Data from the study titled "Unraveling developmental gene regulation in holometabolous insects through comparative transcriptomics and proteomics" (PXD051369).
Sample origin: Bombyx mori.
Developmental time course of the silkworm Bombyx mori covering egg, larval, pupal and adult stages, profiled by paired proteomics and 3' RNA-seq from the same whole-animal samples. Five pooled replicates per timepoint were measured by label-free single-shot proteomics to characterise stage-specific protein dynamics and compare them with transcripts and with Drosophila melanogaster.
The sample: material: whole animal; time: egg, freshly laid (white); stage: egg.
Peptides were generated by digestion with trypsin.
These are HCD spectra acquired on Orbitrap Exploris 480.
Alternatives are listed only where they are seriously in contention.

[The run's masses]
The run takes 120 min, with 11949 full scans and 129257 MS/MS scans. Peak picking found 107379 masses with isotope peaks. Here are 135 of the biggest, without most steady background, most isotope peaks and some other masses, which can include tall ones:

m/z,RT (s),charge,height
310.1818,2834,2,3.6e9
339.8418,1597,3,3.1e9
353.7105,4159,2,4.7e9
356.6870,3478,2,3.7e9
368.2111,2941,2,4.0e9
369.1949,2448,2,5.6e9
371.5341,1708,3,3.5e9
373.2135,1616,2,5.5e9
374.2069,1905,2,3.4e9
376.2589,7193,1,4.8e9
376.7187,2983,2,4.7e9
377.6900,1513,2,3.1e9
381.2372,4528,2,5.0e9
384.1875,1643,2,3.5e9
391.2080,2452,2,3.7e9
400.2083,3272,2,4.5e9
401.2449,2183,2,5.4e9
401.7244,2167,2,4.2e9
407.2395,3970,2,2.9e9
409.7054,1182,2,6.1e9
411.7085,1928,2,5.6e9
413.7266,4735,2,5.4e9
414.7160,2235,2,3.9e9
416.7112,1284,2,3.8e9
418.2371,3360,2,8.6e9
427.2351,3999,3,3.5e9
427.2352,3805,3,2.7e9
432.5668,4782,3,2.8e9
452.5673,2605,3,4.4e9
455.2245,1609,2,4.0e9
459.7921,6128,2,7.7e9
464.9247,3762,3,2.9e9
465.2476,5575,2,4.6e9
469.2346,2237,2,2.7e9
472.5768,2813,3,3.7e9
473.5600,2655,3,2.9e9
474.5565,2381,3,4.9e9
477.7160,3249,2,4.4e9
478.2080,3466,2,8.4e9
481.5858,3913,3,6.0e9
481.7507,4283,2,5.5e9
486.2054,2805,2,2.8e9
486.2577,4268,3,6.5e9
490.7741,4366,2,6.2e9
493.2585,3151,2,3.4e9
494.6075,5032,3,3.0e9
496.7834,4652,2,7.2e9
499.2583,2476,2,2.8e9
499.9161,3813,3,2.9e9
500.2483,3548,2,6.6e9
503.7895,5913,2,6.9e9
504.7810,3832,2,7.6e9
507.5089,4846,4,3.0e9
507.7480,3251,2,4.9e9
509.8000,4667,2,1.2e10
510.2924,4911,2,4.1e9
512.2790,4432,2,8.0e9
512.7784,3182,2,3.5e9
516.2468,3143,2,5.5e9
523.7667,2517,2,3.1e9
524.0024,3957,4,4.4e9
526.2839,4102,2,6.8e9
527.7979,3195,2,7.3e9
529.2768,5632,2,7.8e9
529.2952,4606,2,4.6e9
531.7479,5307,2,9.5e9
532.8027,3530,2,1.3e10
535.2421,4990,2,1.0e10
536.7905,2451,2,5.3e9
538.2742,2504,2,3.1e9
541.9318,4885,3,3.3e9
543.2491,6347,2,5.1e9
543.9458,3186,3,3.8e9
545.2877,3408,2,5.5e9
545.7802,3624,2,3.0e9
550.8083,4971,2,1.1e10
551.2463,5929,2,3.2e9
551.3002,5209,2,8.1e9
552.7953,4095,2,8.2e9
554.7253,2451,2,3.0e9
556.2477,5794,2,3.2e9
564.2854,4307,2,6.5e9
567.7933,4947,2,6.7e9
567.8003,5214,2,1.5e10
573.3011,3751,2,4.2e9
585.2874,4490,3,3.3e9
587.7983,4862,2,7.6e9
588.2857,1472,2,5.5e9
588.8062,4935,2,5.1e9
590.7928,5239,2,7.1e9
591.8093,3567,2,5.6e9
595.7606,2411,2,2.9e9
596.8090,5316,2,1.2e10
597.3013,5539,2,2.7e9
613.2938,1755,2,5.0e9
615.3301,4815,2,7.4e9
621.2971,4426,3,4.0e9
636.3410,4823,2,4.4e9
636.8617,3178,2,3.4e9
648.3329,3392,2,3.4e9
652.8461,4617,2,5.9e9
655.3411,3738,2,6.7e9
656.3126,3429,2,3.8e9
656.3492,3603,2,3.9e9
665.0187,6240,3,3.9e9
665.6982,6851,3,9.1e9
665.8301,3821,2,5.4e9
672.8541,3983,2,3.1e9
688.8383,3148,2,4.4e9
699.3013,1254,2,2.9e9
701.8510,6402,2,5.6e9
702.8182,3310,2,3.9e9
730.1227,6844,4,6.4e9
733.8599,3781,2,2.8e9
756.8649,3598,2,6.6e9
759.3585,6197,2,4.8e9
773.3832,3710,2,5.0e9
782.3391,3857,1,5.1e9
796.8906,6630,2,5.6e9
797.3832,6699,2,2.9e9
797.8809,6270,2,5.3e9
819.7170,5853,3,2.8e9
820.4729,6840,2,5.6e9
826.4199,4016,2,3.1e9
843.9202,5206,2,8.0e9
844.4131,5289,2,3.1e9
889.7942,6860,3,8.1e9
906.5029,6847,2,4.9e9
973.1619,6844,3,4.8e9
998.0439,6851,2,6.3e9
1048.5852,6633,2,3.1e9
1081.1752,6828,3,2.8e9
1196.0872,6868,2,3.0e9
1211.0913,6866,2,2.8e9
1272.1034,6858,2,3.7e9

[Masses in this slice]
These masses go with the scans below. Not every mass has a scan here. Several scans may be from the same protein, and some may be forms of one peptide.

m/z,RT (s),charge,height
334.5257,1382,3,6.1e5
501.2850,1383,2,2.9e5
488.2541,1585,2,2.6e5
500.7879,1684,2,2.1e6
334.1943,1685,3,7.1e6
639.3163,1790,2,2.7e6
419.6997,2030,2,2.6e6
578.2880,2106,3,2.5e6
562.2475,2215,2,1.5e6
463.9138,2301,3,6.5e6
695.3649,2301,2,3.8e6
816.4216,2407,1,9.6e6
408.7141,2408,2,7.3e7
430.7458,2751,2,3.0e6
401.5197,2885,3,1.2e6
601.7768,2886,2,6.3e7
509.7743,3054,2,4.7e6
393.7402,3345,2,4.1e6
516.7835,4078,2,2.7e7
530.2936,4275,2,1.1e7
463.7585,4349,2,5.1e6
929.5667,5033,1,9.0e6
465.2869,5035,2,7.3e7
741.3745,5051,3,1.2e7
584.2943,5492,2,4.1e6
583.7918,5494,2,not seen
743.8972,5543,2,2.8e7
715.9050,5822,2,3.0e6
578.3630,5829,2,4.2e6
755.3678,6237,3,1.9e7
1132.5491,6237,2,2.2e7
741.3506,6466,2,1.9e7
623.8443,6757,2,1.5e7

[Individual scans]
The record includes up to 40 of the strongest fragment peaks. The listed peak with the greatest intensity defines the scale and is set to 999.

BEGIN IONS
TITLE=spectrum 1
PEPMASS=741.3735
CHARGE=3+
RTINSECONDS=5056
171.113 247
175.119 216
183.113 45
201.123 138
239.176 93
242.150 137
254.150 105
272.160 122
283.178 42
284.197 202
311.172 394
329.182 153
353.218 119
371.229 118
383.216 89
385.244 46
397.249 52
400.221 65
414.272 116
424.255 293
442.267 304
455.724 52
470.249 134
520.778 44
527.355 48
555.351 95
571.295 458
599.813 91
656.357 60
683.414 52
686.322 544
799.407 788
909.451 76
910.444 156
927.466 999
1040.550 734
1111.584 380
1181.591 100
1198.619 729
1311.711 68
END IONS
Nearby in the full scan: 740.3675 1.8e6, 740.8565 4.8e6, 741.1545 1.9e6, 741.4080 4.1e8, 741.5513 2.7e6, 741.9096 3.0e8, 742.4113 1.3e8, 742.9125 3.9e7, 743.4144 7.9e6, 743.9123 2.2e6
Hits: unassigned
Several fragments fit a peptide of similar m/z: GLISALQLDTSAHR [z=2] - 171.11 is b2 | 175.12 is y1 | 284.20 is b3 | 371.23 is b4 | 383.22 is y3 | 442.27 is b5 | 470.25 is y4 | 555.35 is b6 | 571.30 is y5 | 683.41 is b7 | 686.32 is y6 | 799.41 is y7 | 927.47 is y8 | 1040.55 is y9 | 1111.58 is y10 | 1198.62 is y11

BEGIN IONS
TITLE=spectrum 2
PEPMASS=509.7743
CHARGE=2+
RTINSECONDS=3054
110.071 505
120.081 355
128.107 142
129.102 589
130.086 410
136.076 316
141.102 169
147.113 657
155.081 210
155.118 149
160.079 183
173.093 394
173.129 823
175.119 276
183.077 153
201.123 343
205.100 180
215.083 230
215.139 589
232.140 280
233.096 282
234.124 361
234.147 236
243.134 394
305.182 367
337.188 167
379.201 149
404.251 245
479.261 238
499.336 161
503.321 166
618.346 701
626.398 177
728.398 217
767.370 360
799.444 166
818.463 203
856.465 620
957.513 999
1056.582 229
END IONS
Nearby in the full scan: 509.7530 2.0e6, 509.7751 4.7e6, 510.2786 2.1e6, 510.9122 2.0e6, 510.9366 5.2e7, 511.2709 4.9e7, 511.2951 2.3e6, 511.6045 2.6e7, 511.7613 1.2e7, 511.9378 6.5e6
Hits:
1. EASIDVVASK - near certain, 99%
Peak annotations: 129.10 is y1-H2O | 130.09 is y1-NH3 | 147.11 is y1 | 173.09 is a2 | 183.08 is b2-H2O | 234.15 is y2 | 305.18 is y3 | 404.25 is y4 | 503.32 is y5 | 618.35 is y6 | 818.46 is y8

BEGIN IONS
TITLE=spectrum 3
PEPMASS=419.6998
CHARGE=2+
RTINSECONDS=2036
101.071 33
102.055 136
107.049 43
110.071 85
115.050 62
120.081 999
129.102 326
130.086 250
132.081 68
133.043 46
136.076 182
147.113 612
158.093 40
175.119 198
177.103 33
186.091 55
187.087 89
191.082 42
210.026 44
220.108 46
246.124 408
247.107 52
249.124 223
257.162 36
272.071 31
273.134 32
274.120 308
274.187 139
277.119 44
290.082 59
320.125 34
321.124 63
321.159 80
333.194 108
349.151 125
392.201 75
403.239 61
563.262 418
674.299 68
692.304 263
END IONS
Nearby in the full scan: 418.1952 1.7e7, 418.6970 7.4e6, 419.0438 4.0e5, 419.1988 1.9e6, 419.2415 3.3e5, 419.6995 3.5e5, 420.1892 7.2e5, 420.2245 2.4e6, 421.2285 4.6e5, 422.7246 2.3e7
Hits: unidentified

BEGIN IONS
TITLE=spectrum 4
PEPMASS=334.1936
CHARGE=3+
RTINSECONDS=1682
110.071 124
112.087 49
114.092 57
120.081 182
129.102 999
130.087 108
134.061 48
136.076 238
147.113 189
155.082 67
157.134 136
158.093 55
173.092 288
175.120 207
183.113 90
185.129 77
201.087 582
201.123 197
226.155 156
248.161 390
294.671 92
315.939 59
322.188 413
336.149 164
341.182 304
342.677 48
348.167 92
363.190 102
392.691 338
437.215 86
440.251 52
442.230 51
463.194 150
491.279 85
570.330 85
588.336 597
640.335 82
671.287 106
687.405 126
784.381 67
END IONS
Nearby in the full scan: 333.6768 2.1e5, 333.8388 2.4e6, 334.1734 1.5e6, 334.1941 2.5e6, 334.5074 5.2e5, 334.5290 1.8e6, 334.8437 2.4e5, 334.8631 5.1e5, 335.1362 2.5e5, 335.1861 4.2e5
Hits:
1. LAEVPKDTK - near certain, 99%
Peak annotations: 129.10 is y1-H2O | 130.09 is y1-NH3 | 147.11 is y1 | 157.13 is a2 | 173.09 is y3-H2O^2+ | 185.13 is b2 | 248.16 is y2 | 294.67 is y5^2+ | 341.18 is internal PKD | 363.19 is y3 | 440.25 is internal VPKD | 442.23 is internal PKDT | 491.28 is y4 | 570.33 is y5-H2O | 588.34 is y5 | 687.41 is y6

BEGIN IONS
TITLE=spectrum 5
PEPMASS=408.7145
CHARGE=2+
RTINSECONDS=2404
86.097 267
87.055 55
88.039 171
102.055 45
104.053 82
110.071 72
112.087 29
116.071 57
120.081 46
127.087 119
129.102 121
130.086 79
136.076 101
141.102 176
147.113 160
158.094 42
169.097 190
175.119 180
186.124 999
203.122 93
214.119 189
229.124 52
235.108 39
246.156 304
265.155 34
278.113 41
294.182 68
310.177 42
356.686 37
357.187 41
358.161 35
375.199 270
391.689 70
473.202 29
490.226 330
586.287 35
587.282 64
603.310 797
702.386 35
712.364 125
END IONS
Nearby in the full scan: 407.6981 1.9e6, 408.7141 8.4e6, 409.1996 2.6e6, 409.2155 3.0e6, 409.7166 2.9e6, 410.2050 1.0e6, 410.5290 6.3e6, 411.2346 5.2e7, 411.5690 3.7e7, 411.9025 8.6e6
Hits:
1. NVLDEAR - near certain, 99%
Peak annotations: 86.10 is L/I immonium | 87.06 is a1 | 88.04 is D immonium | 102.06 is E immonium | 112.09 is R-NH3 immonium | 158.09 is y1-NH3 | 175.12 is y1 | 186.12 is a2 | 214.12 is b2 | 246.16 is y2 | 310.18 is b3-NH3 | 357.19 is y3-H2O | 358.16 is internal LDE | 375.20 is y3 | 473.20 is y4-NH3 | 490.23 is y4 | 586.29 is y5-NH3 | 603.31 is y5

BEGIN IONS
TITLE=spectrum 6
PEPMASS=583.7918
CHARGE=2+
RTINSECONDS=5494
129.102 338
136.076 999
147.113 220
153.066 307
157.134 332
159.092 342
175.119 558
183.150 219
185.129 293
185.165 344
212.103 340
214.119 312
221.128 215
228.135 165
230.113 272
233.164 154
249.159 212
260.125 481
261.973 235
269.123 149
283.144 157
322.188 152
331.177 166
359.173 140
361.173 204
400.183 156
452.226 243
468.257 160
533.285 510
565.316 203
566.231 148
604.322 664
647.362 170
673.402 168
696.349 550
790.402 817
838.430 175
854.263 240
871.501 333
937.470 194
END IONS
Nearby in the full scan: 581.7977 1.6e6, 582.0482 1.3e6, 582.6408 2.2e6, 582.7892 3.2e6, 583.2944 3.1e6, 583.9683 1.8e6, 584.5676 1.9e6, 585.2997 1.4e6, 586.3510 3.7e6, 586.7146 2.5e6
Hits:
1. GATFWAPNFR - near certain, 99%
Peak annotations: 159.09 is W immonium | 175.12 is y1 | 212.10 is b3-H2O | 230.11 is b3 | 322.19 is y2 | 359.17 is b4-H2O | 533.29 is y4 | 604.32 is y5 | 790.40 is y6 | 937.47 is y7

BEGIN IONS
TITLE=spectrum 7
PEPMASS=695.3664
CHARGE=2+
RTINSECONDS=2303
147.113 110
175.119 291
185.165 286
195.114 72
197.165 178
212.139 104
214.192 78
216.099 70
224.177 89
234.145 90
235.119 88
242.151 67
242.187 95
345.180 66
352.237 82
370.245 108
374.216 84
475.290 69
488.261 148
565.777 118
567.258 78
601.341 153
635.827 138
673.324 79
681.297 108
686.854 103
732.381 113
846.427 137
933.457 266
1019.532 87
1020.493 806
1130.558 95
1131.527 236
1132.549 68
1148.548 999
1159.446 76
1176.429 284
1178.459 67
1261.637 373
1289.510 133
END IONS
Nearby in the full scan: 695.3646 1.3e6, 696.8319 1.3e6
Hits:
1. KIQSSNMLNQAR - near certain, 99%
Peak annotations: 175.12 is y1 | 214.19 is a2 | 216.10 is internal QS | 224.18 is b2-H2O | 242.15 is internal IQ | 242.19 is b2 | 352.24 is b3-H2O | 370.25 is b3 | 374.22 is y3 | 488.26 is y4 | 565.78 is y10-H2O^2+ | 601.34 is y5 | 686.85 is parent-NH3^2+ | 732.38 is y6 | 846.43 is y7 | 933.46 is y8 | 1020.49 is y9 | 1131.53 is y10-NH3 | 1148.55 is y10 | 1261.64 is y11

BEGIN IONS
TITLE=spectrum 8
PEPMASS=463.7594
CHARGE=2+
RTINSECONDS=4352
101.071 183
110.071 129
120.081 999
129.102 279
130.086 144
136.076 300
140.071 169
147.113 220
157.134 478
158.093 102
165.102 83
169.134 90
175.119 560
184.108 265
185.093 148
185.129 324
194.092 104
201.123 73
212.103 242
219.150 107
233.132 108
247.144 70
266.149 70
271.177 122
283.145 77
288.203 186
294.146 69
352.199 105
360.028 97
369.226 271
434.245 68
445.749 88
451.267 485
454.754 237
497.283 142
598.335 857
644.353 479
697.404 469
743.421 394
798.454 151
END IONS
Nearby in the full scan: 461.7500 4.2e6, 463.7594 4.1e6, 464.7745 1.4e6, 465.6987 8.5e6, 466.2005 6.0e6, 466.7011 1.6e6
Hits:
1. QTVFYLR - near certain, 99%
Peak annotations: 101.07 is a1 | 120.08 is F immonium | 136.08 is Y immonium | 158.09 is y1-NH3 | 175.12 is y1 | 201.12 is internal TV | 212.10 is b2-H2O | 219.15 is internal VF-CO | 247.14 is internal VF | 271.18 is y2-NH3 | 288.20 is y2 | 434.25 is y3-NH3 | 451.27 is y3 | 454.75 is parent-H2O^2+ | 598.34 is y4 | 697.40 is y5 | 798.45 is y6

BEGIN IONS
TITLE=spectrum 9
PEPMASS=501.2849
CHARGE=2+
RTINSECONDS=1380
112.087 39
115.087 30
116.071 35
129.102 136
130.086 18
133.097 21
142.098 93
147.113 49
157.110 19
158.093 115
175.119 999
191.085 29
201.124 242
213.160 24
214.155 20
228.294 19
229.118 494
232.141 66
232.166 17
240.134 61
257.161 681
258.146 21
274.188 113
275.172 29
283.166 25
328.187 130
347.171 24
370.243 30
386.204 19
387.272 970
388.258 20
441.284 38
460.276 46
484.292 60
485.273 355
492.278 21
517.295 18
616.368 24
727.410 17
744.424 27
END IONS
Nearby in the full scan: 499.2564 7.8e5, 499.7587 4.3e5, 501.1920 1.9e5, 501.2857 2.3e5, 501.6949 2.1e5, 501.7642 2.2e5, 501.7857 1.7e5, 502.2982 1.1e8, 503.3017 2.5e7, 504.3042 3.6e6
Hits:
1. EKQVELQK - very likely, 90%
Peak annotations: 129.10 is y1-H2O | 130.09 is y1-NH3 | 147.11 is y1 | 240.13 is b2-H2O | 257.16 is y2-H2O | 258.15 is b2 | 275.17 is y2 | 370.24 is y3-H2O | 386.20 is b3 | 388.26 is y3 | 485.27 is b4 | 492.28 is parent-H2O^2+ | 517.30 is y4 | 616.37 is y5 | 727.41 is b6 | 744.42 is y6

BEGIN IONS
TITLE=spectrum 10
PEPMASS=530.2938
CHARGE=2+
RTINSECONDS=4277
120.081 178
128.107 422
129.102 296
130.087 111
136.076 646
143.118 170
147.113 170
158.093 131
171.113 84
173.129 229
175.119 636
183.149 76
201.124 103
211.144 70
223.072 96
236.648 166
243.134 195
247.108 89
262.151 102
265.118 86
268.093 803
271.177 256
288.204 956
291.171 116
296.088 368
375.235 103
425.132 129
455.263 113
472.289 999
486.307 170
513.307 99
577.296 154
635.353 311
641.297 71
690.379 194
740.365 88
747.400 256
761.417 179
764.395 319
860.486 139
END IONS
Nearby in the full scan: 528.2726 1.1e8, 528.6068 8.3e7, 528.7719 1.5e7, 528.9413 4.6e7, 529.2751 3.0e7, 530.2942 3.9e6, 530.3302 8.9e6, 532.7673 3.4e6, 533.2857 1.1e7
Hits:
1. GLQALSSLDR - very likely, 95%
Peak annotations: 143.12 is a2 | 158.09 is y1-NH3 | 171.11 is b2 | 175.12 is y1 | 271.18 is a3 | 577.30 is y5 | 690.38 is y6 | 761.42 is y7

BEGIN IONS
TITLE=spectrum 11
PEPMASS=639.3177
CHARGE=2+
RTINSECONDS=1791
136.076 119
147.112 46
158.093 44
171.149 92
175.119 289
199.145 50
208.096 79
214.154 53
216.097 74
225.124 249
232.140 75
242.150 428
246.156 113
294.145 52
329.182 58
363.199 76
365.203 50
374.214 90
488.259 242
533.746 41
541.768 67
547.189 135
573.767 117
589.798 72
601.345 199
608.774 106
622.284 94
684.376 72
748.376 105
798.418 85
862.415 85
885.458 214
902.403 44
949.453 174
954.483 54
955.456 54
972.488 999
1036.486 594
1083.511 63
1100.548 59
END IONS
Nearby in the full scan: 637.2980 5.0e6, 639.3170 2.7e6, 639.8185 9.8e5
Against scan 7, this peptide measures about 112.10 Da lighter. Shared peaks include that scan's y1, y3, y4 and y5.
Hits:
1. IQSSNM(ox)LNQAR - near certain, 99%
Peak annotations: 158.09 is y1-NH3 | 175.12 is y1 | 214.15 is a2 | 216.10 is internal QS | 225.12 is b2-NH3 | 242.15 is b2 | 246.16 is y2 | 329.18 is b3 | 374.21 is y3 | 488.26 is y4 | 573.77 is y10-H2O^2+ | 601.35 is y5 | 684.38 is y6-CH4SO | 748.38 is y6 | 798.42 is y7-CH4SO | 862.42 is y7 | 885.46 is y8-CH4SO | 949.45 is y8 | 972.49 is y9-CH4SO | 1036.49 is y9 | 1100.55 is y10-CH4SO

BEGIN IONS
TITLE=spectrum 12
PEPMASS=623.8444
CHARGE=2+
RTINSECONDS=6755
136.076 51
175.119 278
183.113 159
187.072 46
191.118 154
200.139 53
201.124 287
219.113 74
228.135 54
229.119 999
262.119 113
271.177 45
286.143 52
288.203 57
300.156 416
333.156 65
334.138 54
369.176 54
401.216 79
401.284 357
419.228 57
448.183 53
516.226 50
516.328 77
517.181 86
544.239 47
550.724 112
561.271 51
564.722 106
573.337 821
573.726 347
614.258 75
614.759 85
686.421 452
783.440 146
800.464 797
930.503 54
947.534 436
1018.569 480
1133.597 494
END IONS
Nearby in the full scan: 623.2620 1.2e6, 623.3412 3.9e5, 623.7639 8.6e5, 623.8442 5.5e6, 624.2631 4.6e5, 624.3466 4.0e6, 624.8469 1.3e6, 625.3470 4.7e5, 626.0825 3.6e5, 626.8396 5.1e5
Hits:
1. IDAFNLGDLLR - near certain, 99%
Peak annotations: 175.12 is y1 | 187.07 is internal DA | 191.12 is internal AF-CO | 200.14 is internal NL-CO | 201.12 is a2 | 219.11 is internal AF | 228.14 is internal NL | 229.12 is b2 | 262.12 is internal FN | 271.18 is y2-NH3 | 288.20 is y2 | 300.16 is b3 | 333.16 is internal AFN | 334.14 is internal DAF | 401.28 is y3 | 448.18 is internal DAFN | 544.24 is b5-NH3 | 561.27 is b5 | 573.34 is y5 | 686.42 is y6 | 783.44 is y7-NH3 | 800.46 is y7 | 930.50 is y8-NH3 | 947.53 is y8 | 1018.57 is y9 | 1133.60 is y10

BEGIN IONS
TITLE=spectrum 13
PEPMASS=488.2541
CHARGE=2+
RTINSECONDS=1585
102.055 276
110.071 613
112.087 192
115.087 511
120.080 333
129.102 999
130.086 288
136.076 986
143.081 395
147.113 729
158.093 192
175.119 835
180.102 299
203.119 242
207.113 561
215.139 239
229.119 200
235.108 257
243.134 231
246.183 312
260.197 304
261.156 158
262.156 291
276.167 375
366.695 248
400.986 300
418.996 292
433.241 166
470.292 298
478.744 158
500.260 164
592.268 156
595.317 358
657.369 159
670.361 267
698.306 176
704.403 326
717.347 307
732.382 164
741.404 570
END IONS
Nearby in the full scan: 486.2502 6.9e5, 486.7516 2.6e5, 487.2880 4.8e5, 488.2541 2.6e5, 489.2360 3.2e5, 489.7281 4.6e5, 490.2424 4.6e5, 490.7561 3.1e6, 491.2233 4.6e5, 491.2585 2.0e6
Hits:
1. YAAGLTHSR - near certain, 99%
Peak annotations: 110.07 is H immonium | 112.09 is R-NH3 immonium | 136.08 is Y immonium | 158.09 is y1-NH3 | 175.12 is y1 | 207.11 is a2 | 235.11 is b2 | 262.16 is y2 | 500.26 is y4 | 670.36 is y6 | 741.40 is y7

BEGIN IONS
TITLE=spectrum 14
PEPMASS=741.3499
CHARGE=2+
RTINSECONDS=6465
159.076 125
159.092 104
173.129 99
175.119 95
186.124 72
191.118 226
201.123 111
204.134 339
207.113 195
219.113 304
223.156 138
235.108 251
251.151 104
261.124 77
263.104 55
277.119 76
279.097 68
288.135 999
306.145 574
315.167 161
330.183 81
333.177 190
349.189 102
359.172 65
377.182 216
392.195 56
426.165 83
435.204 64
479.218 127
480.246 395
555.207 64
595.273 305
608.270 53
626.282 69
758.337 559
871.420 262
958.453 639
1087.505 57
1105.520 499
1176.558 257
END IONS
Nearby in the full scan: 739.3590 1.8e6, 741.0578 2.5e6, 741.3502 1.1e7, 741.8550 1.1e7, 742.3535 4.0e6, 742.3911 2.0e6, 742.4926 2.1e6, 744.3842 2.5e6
Hits:
1. ASFAFSIYDFEGK - near certain, 99%
Peak annotations: 159.08 is b2 | 173.13 is internal SI-CO | 186.12 is y2-H2O | 191.12 is internal FA-CO | 201.12 is internal SI | 204.13 is y2 | 207.11 is internal SF-CO | 219.11 is internal FA | 235.11 is internal SF | 263.10 is internal DF | 277.12 is internal FE | 279.10 is internal YD | 288.14 is b3-H2O | 306.15 is b3 | 315.17 is y3-H2O | 333.18 is y3 | 349.19 is a4 | 359.17 is b4-H2O | 377.18 is b4 | 426.17 is internal YDF | 480.25 is y4 | 555.21 is internal YDFE | 595.27 is y5 | 758.34 is y6 | 871.42 is y7 | 958.45 is y8 | 1087.51 is y9-H2O | 1105.52 is y9 | 1176.56 is y10

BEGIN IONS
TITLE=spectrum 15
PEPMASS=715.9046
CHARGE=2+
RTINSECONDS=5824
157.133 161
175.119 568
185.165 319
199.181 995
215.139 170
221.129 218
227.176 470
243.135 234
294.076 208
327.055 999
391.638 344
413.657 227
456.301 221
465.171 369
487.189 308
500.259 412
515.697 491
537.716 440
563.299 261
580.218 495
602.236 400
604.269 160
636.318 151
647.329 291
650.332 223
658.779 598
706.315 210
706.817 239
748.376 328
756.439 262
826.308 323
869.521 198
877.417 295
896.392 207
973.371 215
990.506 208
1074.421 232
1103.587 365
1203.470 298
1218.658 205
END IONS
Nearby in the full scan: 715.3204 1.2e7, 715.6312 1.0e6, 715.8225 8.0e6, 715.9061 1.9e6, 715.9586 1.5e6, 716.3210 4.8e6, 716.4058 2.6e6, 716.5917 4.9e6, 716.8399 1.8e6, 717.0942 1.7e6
Hits:
1. LVYDALNSVPALR - very likely, 90%
Peak annotations: 175.12 is y1 | 185.17 is a2 | 456.30 is y4 | 756.44 is y7 | 869.52 is y8 | 1218.66 is y11

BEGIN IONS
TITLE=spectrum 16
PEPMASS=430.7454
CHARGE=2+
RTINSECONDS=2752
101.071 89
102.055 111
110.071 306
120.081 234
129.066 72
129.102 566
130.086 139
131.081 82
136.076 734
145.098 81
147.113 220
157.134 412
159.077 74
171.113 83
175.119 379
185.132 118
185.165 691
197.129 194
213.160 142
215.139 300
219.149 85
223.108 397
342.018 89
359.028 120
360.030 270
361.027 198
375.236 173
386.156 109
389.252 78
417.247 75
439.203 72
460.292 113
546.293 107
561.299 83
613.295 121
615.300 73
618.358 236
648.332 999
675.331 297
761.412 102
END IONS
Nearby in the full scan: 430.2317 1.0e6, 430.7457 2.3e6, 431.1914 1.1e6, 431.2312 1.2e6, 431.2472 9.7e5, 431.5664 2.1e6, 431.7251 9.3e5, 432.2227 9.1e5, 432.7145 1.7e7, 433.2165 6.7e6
Hits:
1. VISADSIR - near certain, 99%
Peak annotations: 175.12 is y1 | 185.17 is a2 | 213.16 is b2 | 375.24 is y3 | 561.30 is y5 | 648.33 is y6 | 761.41 is y7

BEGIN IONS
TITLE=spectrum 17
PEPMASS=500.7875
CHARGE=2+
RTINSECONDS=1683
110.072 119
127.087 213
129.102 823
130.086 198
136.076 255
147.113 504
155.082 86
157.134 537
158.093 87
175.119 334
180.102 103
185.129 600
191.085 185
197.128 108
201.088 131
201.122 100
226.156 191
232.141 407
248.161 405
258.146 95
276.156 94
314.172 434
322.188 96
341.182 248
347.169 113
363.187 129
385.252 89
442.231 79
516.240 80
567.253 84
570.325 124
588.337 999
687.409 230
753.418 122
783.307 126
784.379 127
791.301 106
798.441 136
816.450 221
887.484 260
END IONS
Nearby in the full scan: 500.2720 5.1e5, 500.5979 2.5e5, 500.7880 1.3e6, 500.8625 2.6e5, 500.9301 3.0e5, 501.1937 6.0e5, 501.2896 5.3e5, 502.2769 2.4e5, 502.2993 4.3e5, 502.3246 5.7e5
The same neutral mass as scan 4, in a different charge state and at about the same time. Shared peaks include scan 4's b2, y1, y2, y3, y5 and y6.
Hits:
1. LAEVPKDTK - near certain, 99%
Peak annotations: 129.10 is y1-H2O | 130.09 is y1-NH3 | 147.11 is y1 | 157.13 is a2 | 185.13 is b2 | 197.13 is internal VP | 201.09 is internal AE | 226.16 is internal PK | 248.16 is y2 | 314.17 is b3 | 341.18 is internal PKD | 363.19 is y3 | 442.23 is internal PKDT | 570.33 is y5-H2O | 588.34 is y5 | 687.41 is y6 | 753.42 is b7 | 798.44 is y7-H2O | 816.45 is y7 | 887.48 is y8

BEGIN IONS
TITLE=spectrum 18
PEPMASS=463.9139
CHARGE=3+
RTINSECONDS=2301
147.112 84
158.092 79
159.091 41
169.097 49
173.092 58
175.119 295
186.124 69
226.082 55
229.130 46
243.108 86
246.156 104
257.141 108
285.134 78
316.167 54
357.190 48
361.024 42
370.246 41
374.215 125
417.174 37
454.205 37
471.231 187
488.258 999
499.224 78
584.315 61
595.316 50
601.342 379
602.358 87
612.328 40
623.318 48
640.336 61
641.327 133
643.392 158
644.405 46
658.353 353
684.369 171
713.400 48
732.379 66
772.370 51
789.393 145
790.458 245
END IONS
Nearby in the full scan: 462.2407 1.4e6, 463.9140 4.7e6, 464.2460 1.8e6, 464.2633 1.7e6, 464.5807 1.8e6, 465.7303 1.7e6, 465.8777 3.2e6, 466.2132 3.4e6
The same neutral mass as scan 7, in a different charge state and at about the same time. Shared peaks include scan 7's b3, y1, y3, y4, y5 and y6.
Hits:
1. KIQSSNMLNQAR - near certain, 99%
Peak annotations: 158.09 is y1-NH3 | 175.12 is y1 | 229.13 is y2-NH3 | 243.11 is internal NQ | 246.16 is y2 | 357.19 is y3-NH3 | 370.25 is b3 | 374.22 is y3 | 417.17 is internal QSSN | 471.23 is y4-NH3 | 488.26 is y4 | 584.32 is y5-NH3 | 601.34 is y5 | 640.34 is b6-H2O | 641.33 is b6-NH3 | 658.35 is b6 | 732.38 is y6 | 772.37 is b7-NH3 | 789.39 is b7

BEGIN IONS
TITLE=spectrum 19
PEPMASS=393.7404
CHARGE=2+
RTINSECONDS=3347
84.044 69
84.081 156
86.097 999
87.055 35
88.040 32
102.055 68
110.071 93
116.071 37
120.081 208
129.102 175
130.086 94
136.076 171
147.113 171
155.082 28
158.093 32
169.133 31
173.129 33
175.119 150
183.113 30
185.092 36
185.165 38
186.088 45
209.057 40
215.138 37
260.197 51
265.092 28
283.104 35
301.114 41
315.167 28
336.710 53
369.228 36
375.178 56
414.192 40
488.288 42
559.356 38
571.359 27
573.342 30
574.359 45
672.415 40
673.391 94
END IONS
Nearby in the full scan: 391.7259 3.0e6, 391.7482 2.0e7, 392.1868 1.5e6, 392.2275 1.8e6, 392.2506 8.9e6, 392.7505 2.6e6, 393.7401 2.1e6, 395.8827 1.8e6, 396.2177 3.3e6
Hits:
1. INADLIK - very likely, 95%
Peak annotations: 84.08 is K-NH3 immonium | 86.10 is L/I immonium | 87.06 is N immonium | 88.04 is D immonium | 129.10 is y1-H2O | 130.09 is y1-NH3 | 147.11 is y1 | 158.09 is internal NA-CO | 186.09 is internal NA | 260.20 is y2 | 301.11 is internal NAD | 414.19 is b4 | 559.36 is y5 | 673.39 is y6

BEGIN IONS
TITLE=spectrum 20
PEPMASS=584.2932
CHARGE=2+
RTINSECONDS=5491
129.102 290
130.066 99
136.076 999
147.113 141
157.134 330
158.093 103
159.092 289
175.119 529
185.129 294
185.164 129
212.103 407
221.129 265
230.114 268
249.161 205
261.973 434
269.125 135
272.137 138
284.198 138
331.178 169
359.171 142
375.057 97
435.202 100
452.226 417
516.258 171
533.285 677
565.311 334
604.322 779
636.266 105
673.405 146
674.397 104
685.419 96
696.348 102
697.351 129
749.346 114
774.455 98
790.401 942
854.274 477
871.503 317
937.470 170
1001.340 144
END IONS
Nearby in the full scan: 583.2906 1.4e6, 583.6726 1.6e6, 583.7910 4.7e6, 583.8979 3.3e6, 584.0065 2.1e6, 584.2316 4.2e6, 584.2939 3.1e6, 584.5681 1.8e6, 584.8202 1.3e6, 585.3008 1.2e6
Hits:
1. GATFWAPNFR with an M+1 precursor - near certain, 99%
Peak annotations: 158.09 is y1-NH3 | 159.09 is W immonium | 175.12 is y1 | 212.10 is b3-H2O | 230.11 is b3 | 359.17 is b4-H2O | 435.20 is internal TFW | 516.26 is y4-NH3 | 533.29 is y4 | 604.32 is y5 | 790.40 is y6 | 937.47 is y7

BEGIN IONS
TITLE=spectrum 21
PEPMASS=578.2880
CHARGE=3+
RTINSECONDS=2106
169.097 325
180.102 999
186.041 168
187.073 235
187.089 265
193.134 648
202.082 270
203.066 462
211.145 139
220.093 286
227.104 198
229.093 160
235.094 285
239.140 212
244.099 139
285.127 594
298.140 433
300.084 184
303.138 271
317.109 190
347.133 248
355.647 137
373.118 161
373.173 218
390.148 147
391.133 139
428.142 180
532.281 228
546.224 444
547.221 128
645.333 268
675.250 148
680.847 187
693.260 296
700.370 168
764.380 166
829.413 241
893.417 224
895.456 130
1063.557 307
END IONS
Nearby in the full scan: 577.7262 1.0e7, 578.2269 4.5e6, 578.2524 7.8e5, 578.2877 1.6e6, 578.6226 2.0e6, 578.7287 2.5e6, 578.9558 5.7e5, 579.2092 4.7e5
Hits:
1. RPKPGTEEPAPEAPAEG - very likely, 90%
Peak annotations: 187.07 is y2-H2O | 373.17 is y4 | 532.28 is b10^2+ | 645.33 is b12^2+ | 680.85 is b13^2+ | 829.41 is b16^2+ | 895.46 is b8 | 1063.56 is b10

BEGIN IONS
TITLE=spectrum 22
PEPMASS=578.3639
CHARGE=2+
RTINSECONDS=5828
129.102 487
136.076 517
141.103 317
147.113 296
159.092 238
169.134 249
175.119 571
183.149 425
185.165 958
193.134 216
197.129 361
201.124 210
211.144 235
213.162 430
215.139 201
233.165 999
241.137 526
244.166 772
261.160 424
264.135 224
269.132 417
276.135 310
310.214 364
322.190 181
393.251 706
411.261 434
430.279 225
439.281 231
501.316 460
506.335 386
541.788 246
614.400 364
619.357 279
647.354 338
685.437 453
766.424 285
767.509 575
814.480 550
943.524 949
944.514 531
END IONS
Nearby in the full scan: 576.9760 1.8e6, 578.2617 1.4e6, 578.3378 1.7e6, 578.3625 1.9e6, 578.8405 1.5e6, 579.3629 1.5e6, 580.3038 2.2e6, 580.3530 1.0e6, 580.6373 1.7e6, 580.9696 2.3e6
Hits:
1. IFQPVITIPK - very likely, 90%
Peak annotations: 129.10 is y1-H2O | 147.11 is y1 | 233.17 is a2 | 244.17 is y2 | 261.16 is b2 | 439.28 is y8-H2O^2+ | 767.51 is y7

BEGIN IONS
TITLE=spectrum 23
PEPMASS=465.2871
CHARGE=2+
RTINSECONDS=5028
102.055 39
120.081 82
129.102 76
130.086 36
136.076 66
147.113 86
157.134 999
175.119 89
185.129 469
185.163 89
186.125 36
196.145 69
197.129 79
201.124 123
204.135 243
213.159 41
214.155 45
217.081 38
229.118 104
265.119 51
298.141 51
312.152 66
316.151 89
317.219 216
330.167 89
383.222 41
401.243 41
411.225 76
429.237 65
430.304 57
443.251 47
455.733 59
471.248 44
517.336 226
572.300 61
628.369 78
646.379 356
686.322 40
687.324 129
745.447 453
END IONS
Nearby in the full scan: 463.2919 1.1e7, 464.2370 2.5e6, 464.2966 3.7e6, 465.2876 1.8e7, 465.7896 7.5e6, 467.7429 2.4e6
Hits:
1. ALVESLLGK - near certain, 99%
Peak annotations: 102.06 is E immonium | 129.10 is y1-H2O | 130.09 is y1-NH3 | 147.11 is y1 | 157.13 is a2 | 185.13 is b2 | 186.13 is y2-H2O | 201.12 is internal SL | 204.14 is y2 | 213.16 is internal LV | 217.08 is internal ES | 229.12 is internal VE | 298.14 is internal VES-H2O | 316.15 is internal VES | 317.22 is y3 | 330.17 is internal ESL | 429.24 is internal LVES | 430.30 is y4 | 443.25 is internal ESLL | 517.34 is y5 | 628.37 is y6-H2O | 646.38 is y6 | 745.45 is y7

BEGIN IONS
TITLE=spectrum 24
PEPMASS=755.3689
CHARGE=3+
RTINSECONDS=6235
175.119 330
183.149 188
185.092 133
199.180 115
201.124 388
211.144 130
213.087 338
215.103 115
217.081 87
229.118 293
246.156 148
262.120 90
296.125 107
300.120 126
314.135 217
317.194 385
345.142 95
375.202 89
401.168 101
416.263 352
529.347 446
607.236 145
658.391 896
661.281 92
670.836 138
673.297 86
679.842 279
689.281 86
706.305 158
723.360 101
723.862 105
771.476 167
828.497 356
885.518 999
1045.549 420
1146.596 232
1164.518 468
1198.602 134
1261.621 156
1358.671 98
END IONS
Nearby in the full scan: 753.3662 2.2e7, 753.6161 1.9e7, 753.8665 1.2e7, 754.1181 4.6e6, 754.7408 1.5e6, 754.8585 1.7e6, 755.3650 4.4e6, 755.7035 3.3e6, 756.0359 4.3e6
Hits:
1. VDTENFLSPDTC(cam)GGIELVAAR - near certain, 99%
Peak annotations: 175.12 is y1 | 185.09 is internal SP | 201.12 is internal LS | 213.09 is internal PD | 215.10 is b2 | 217.08 is internal DT | 246.16 is y2 | 262.12 is internal NF | 296.13 is internal PDT-H2O | 300.12 is internal SPD | 314.14 is internal PDT | 317.19 is y3 | 345.14 is internal TEN | 375.20 is internal NFL | 401.17 is internal SPDT | 416.26 is y4 | 529.35 is y5 | 658.39 is y6 | 670.84 is y13-H2O^2+ | 679.84 is y13^2+ | 689.28 is b6-NH3 | 706.31 is b6 | 723.36 is y14^2+ | 723.86 is y14^2+ 13C | 771.48 is y7 | 828.50 is y8 | 885.52 is y9 | 1045.55 is y10 | 1146.60 is y11 | 1261.62 is y12 | 1358.67 is y13

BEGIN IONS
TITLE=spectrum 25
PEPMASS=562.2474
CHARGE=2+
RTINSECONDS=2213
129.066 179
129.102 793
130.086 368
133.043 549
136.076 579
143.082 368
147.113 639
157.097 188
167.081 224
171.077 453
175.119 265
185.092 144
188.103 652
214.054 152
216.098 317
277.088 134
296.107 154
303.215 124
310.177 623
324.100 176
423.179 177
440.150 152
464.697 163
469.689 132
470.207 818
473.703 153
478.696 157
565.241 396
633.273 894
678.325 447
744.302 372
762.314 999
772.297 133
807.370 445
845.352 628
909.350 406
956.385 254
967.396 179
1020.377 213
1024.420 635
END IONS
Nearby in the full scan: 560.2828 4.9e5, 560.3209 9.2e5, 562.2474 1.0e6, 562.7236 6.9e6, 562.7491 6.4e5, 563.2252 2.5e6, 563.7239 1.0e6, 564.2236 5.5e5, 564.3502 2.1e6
Hits:
1. VGC(cam)ELC(cam)TER - near certain, 99%
Peak annotations: 129.10 is a2 | 133.04 is C(cam) immonium | 157.10 is b2 | 175.12 is y1 | 565.24 is y4 | 678.33 is y5 | 807.37 is y6 | 967.40 is y7 | 1024.42 is y8
Probably co-isolated: NTM(ox)EYC(cam)YK [z=2] - 147.11 is y1 | 216.10 is b2 | 310.18 is y2 | 470.21 is y3 | 633.27 is y4 | 762.31 is y5 | 909.35 is y6

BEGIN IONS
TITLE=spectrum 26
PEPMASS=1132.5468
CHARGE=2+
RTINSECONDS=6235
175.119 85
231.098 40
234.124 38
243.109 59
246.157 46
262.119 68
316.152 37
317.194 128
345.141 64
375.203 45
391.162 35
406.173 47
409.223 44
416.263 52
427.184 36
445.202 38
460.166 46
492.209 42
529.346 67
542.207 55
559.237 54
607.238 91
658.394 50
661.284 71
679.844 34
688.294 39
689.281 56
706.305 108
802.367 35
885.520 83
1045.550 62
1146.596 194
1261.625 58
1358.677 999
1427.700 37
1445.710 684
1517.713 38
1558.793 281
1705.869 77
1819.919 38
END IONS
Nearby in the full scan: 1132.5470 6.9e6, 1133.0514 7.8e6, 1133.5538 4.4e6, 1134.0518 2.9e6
Same neutral mass as scan 24, in a different charge state and at about the same time. Recurring here: that scan's y5, y6, y9, y10, y11, y12, y13 and y13^2+.
Hits:
1. VDTENFLSPDTC(cam)GGIELVAAR - near certain, 99%
Peak annotations: 175.12 is y1 | 231.10 is internal TE | 234.12 is internal NF-CO | 246.16 is y2 | 262.12 is internal NF | 316.15 is b3 | 317.19 is y3 | 345.14 is internal TEN | 375.20 is internal NFL | 391.16 is internal ENF | 416.26 is y4 | 427.18 is b4-H2O | 460.17 is internal DTEN | 492.21 is internal TENF | 529.35 is y5 | 542.21 is b5-NH3 | 559.24 is b5 | 658.39 is y6 | 679.84 is y13^2+ | 688.29 is b6-H2O | 689.28 is b6-NH3 | 706.31 is b6 | 802.37 is b7-NH3 | 885.52 is y9 | 1045.55 is y10 | 1146.60 is y11 | 1261.63 is y12 | 1358.68 is y13 | 1427.70 is y14-H2O | 1445.71 is y14 | 1558.79 is y15 | 1705.87 is y16 | 1819.92 is y17

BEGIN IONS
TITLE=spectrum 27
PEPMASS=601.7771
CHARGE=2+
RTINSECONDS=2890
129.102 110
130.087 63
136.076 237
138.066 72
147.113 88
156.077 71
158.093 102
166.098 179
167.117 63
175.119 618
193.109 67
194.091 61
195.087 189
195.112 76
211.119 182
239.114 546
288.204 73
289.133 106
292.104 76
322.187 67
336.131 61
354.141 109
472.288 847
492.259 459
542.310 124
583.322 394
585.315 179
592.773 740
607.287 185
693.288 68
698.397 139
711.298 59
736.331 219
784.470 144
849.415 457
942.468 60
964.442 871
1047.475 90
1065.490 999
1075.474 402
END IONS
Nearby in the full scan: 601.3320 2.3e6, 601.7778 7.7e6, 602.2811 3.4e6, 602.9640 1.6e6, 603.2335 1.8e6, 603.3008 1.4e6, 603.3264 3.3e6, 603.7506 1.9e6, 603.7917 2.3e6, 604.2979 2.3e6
Hits:
1. HTDLEDSVMR - near certain, 99%
Peak annotations: 158.09 is y1-NH3 | 175.12 is y1 | 211.12 is a2 | 239.11 is b2 | 289.13 is y2-NH3 | 336.13 is b3-H2O | 354.14 is b3 | 492.26 is y4 | 592.77 is parent-H2O^2+ | 607.29 is y5 | 693.29 is b6-H2O | 711.30 is b6 | 736.33 is y6 | 849.42 is y7 | 964.44 is y8 | 1047.48 is y9-H2O | 1065.49 is y9

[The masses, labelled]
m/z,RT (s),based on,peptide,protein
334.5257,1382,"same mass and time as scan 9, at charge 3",EKQVELQK,V-type proton ATPase subunit E (Q1HPS9)
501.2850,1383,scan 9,EKQVELQK,V-type proton ATPase subunit E (Q1HPS9)
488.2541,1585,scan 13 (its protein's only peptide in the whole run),YAAGLTHSR,Unconventional myosin-XVIIIa (A0A8R2M1U0) (rests on one peptide)
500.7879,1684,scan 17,LAEVPKDTK,V-type proton ATPase subunit E (Q1HPS9)
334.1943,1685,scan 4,LAEVPKDTK,V-type proton ATPase subunit E (Q1HPS9)
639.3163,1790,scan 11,IQSSNM(ox)LNQAR,V-type proton ATPase subunit E (Q1HPS9)
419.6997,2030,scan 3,unassigned,-
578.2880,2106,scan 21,RPKPGTEEPAPEAPAEG,Myosin light chain alkali (A0A8R2QXX4)
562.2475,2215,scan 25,VGC(cam)ELC(cam)TER,Ubiquitin carboxyl-terminal hydrolase (A0A8R2R7H0)
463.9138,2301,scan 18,KIQSSNMLNQAR,V-type proton ATPase subunit E (Q1HPS9)
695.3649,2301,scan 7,KIQSSNMLNQAR,V-type proton ATPase subunit E (Q1HPS9)
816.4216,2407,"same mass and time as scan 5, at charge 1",NVLDEAR,V-type proton ATPase subunit E (Q1HPS9)
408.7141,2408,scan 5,NVLDEAR,V-type proton ATPase subunit E (Q1HPS9)
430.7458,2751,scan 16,VISADSIR,Ubiquitin carboxyl-terminal hydrolase (A0A8R2R7H0)
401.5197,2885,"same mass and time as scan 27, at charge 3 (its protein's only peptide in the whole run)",HTDLEDSVMR,Tetraspanin (Q2F5V7) (rests on one peptide)
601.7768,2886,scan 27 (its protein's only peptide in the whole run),HTDLEDSVMR,Tetraspanin (Q2F5V7) (rests on one peptide)
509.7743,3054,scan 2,EASIDVVASK,type I protein arginine methyltransferase (A0A8R1WJW7)
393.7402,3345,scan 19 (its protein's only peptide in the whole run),INADLIK,Acyl-coenzyme A oxidase (A0A8R2AUI4) (rests on one peptide)
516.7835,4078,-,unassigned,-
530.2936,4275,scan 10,GLQALSSLDR,UBR-type domain-containing protein (A0A8R1WJC9)
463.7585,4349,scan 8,QTVFYLR,type I protein arginine methyltransferase (A0A8R1WJW7)
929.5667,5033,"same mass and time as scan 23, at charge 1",ALVESLLGK,V-type proton ATPase subunit E (Q1HPS9)
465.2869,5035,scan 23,ALVESLLGK,V-type proton ATPase subunit E (Q1HPS9)
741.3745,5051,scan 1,unassigned,-
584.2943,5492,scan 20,GATFWAPNFR with an M+1 precursor,UBR-type domain-containing protein (A0A8R1WJC9)
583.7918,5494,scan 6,GATFWAPNFR,UBR-type domain-containing protein (A0A8R1WJC9)
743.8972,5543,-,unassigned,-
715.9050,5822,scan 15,LVYDALNSVPALR,proline--tRNA ligase (A0A8R2AH75)
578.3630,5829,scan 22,IFQPVITIPK,proline--tRNA ligase (A0A8R2AH75)
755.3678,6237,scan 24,VDTENFLSPDTC(cam)GGIELVAAR,V-type proton ATPase subunit E (Q1HPS9)
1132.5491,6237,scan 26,VDTENFLSPDTC(cam)GGIELVAAR,V-type proton ATPase subunit E (Q1HPS9)
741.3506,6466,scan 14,ASFAFSIYDFEGK,Myosin light chain alkali (A0A8R2QXX4)
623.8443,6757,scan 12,IDAFNLGDLLR,Myosin light chain alkali (A0A8R2QXX4)

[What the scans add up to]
- Scans 2 and 8: 2 peptides of type I protein arginine methyltransferase (A0A8R1WJW7). These scans cover residues 390-399 and 469-475 of its 518 residues.
- Scans 4, 5, 7, 9, 11, 17, 18, 23, 24 and 26: 7 peptides of V-type proton ATPase subunit E (732990, Q1HPS9). These scans cover residues 61-80, 93-99, 102-110, 142-150 and 167-187 of its 226 residues.
- Scans 6, 10 and 20: 2 peptides of UBR-type domain-containing protein (A0A8R1WJC9). These scans cover residues 642-651 and 701-710 of its 766 residues.
- Scans 12, 14 and 21: 3 peptides of Myosin light chain alkali (A0A8R2QXX4). These scans cover residues 12-24, 27-37 and 156-172 of its 172 residues.
- Scans 15 and 22: 2 peptides of proline--tRNA ligase (A0A8R2AH75). These scans cover residues 7-16 and 350-362 of its 435 residues.
- Scans 16 and 25: 2 peptides of Ubiquitin carboxyl-terminal hydrolase (A0A8R2R7H0). These scans cover residues 516-523 and 699-707 of its 866 residues.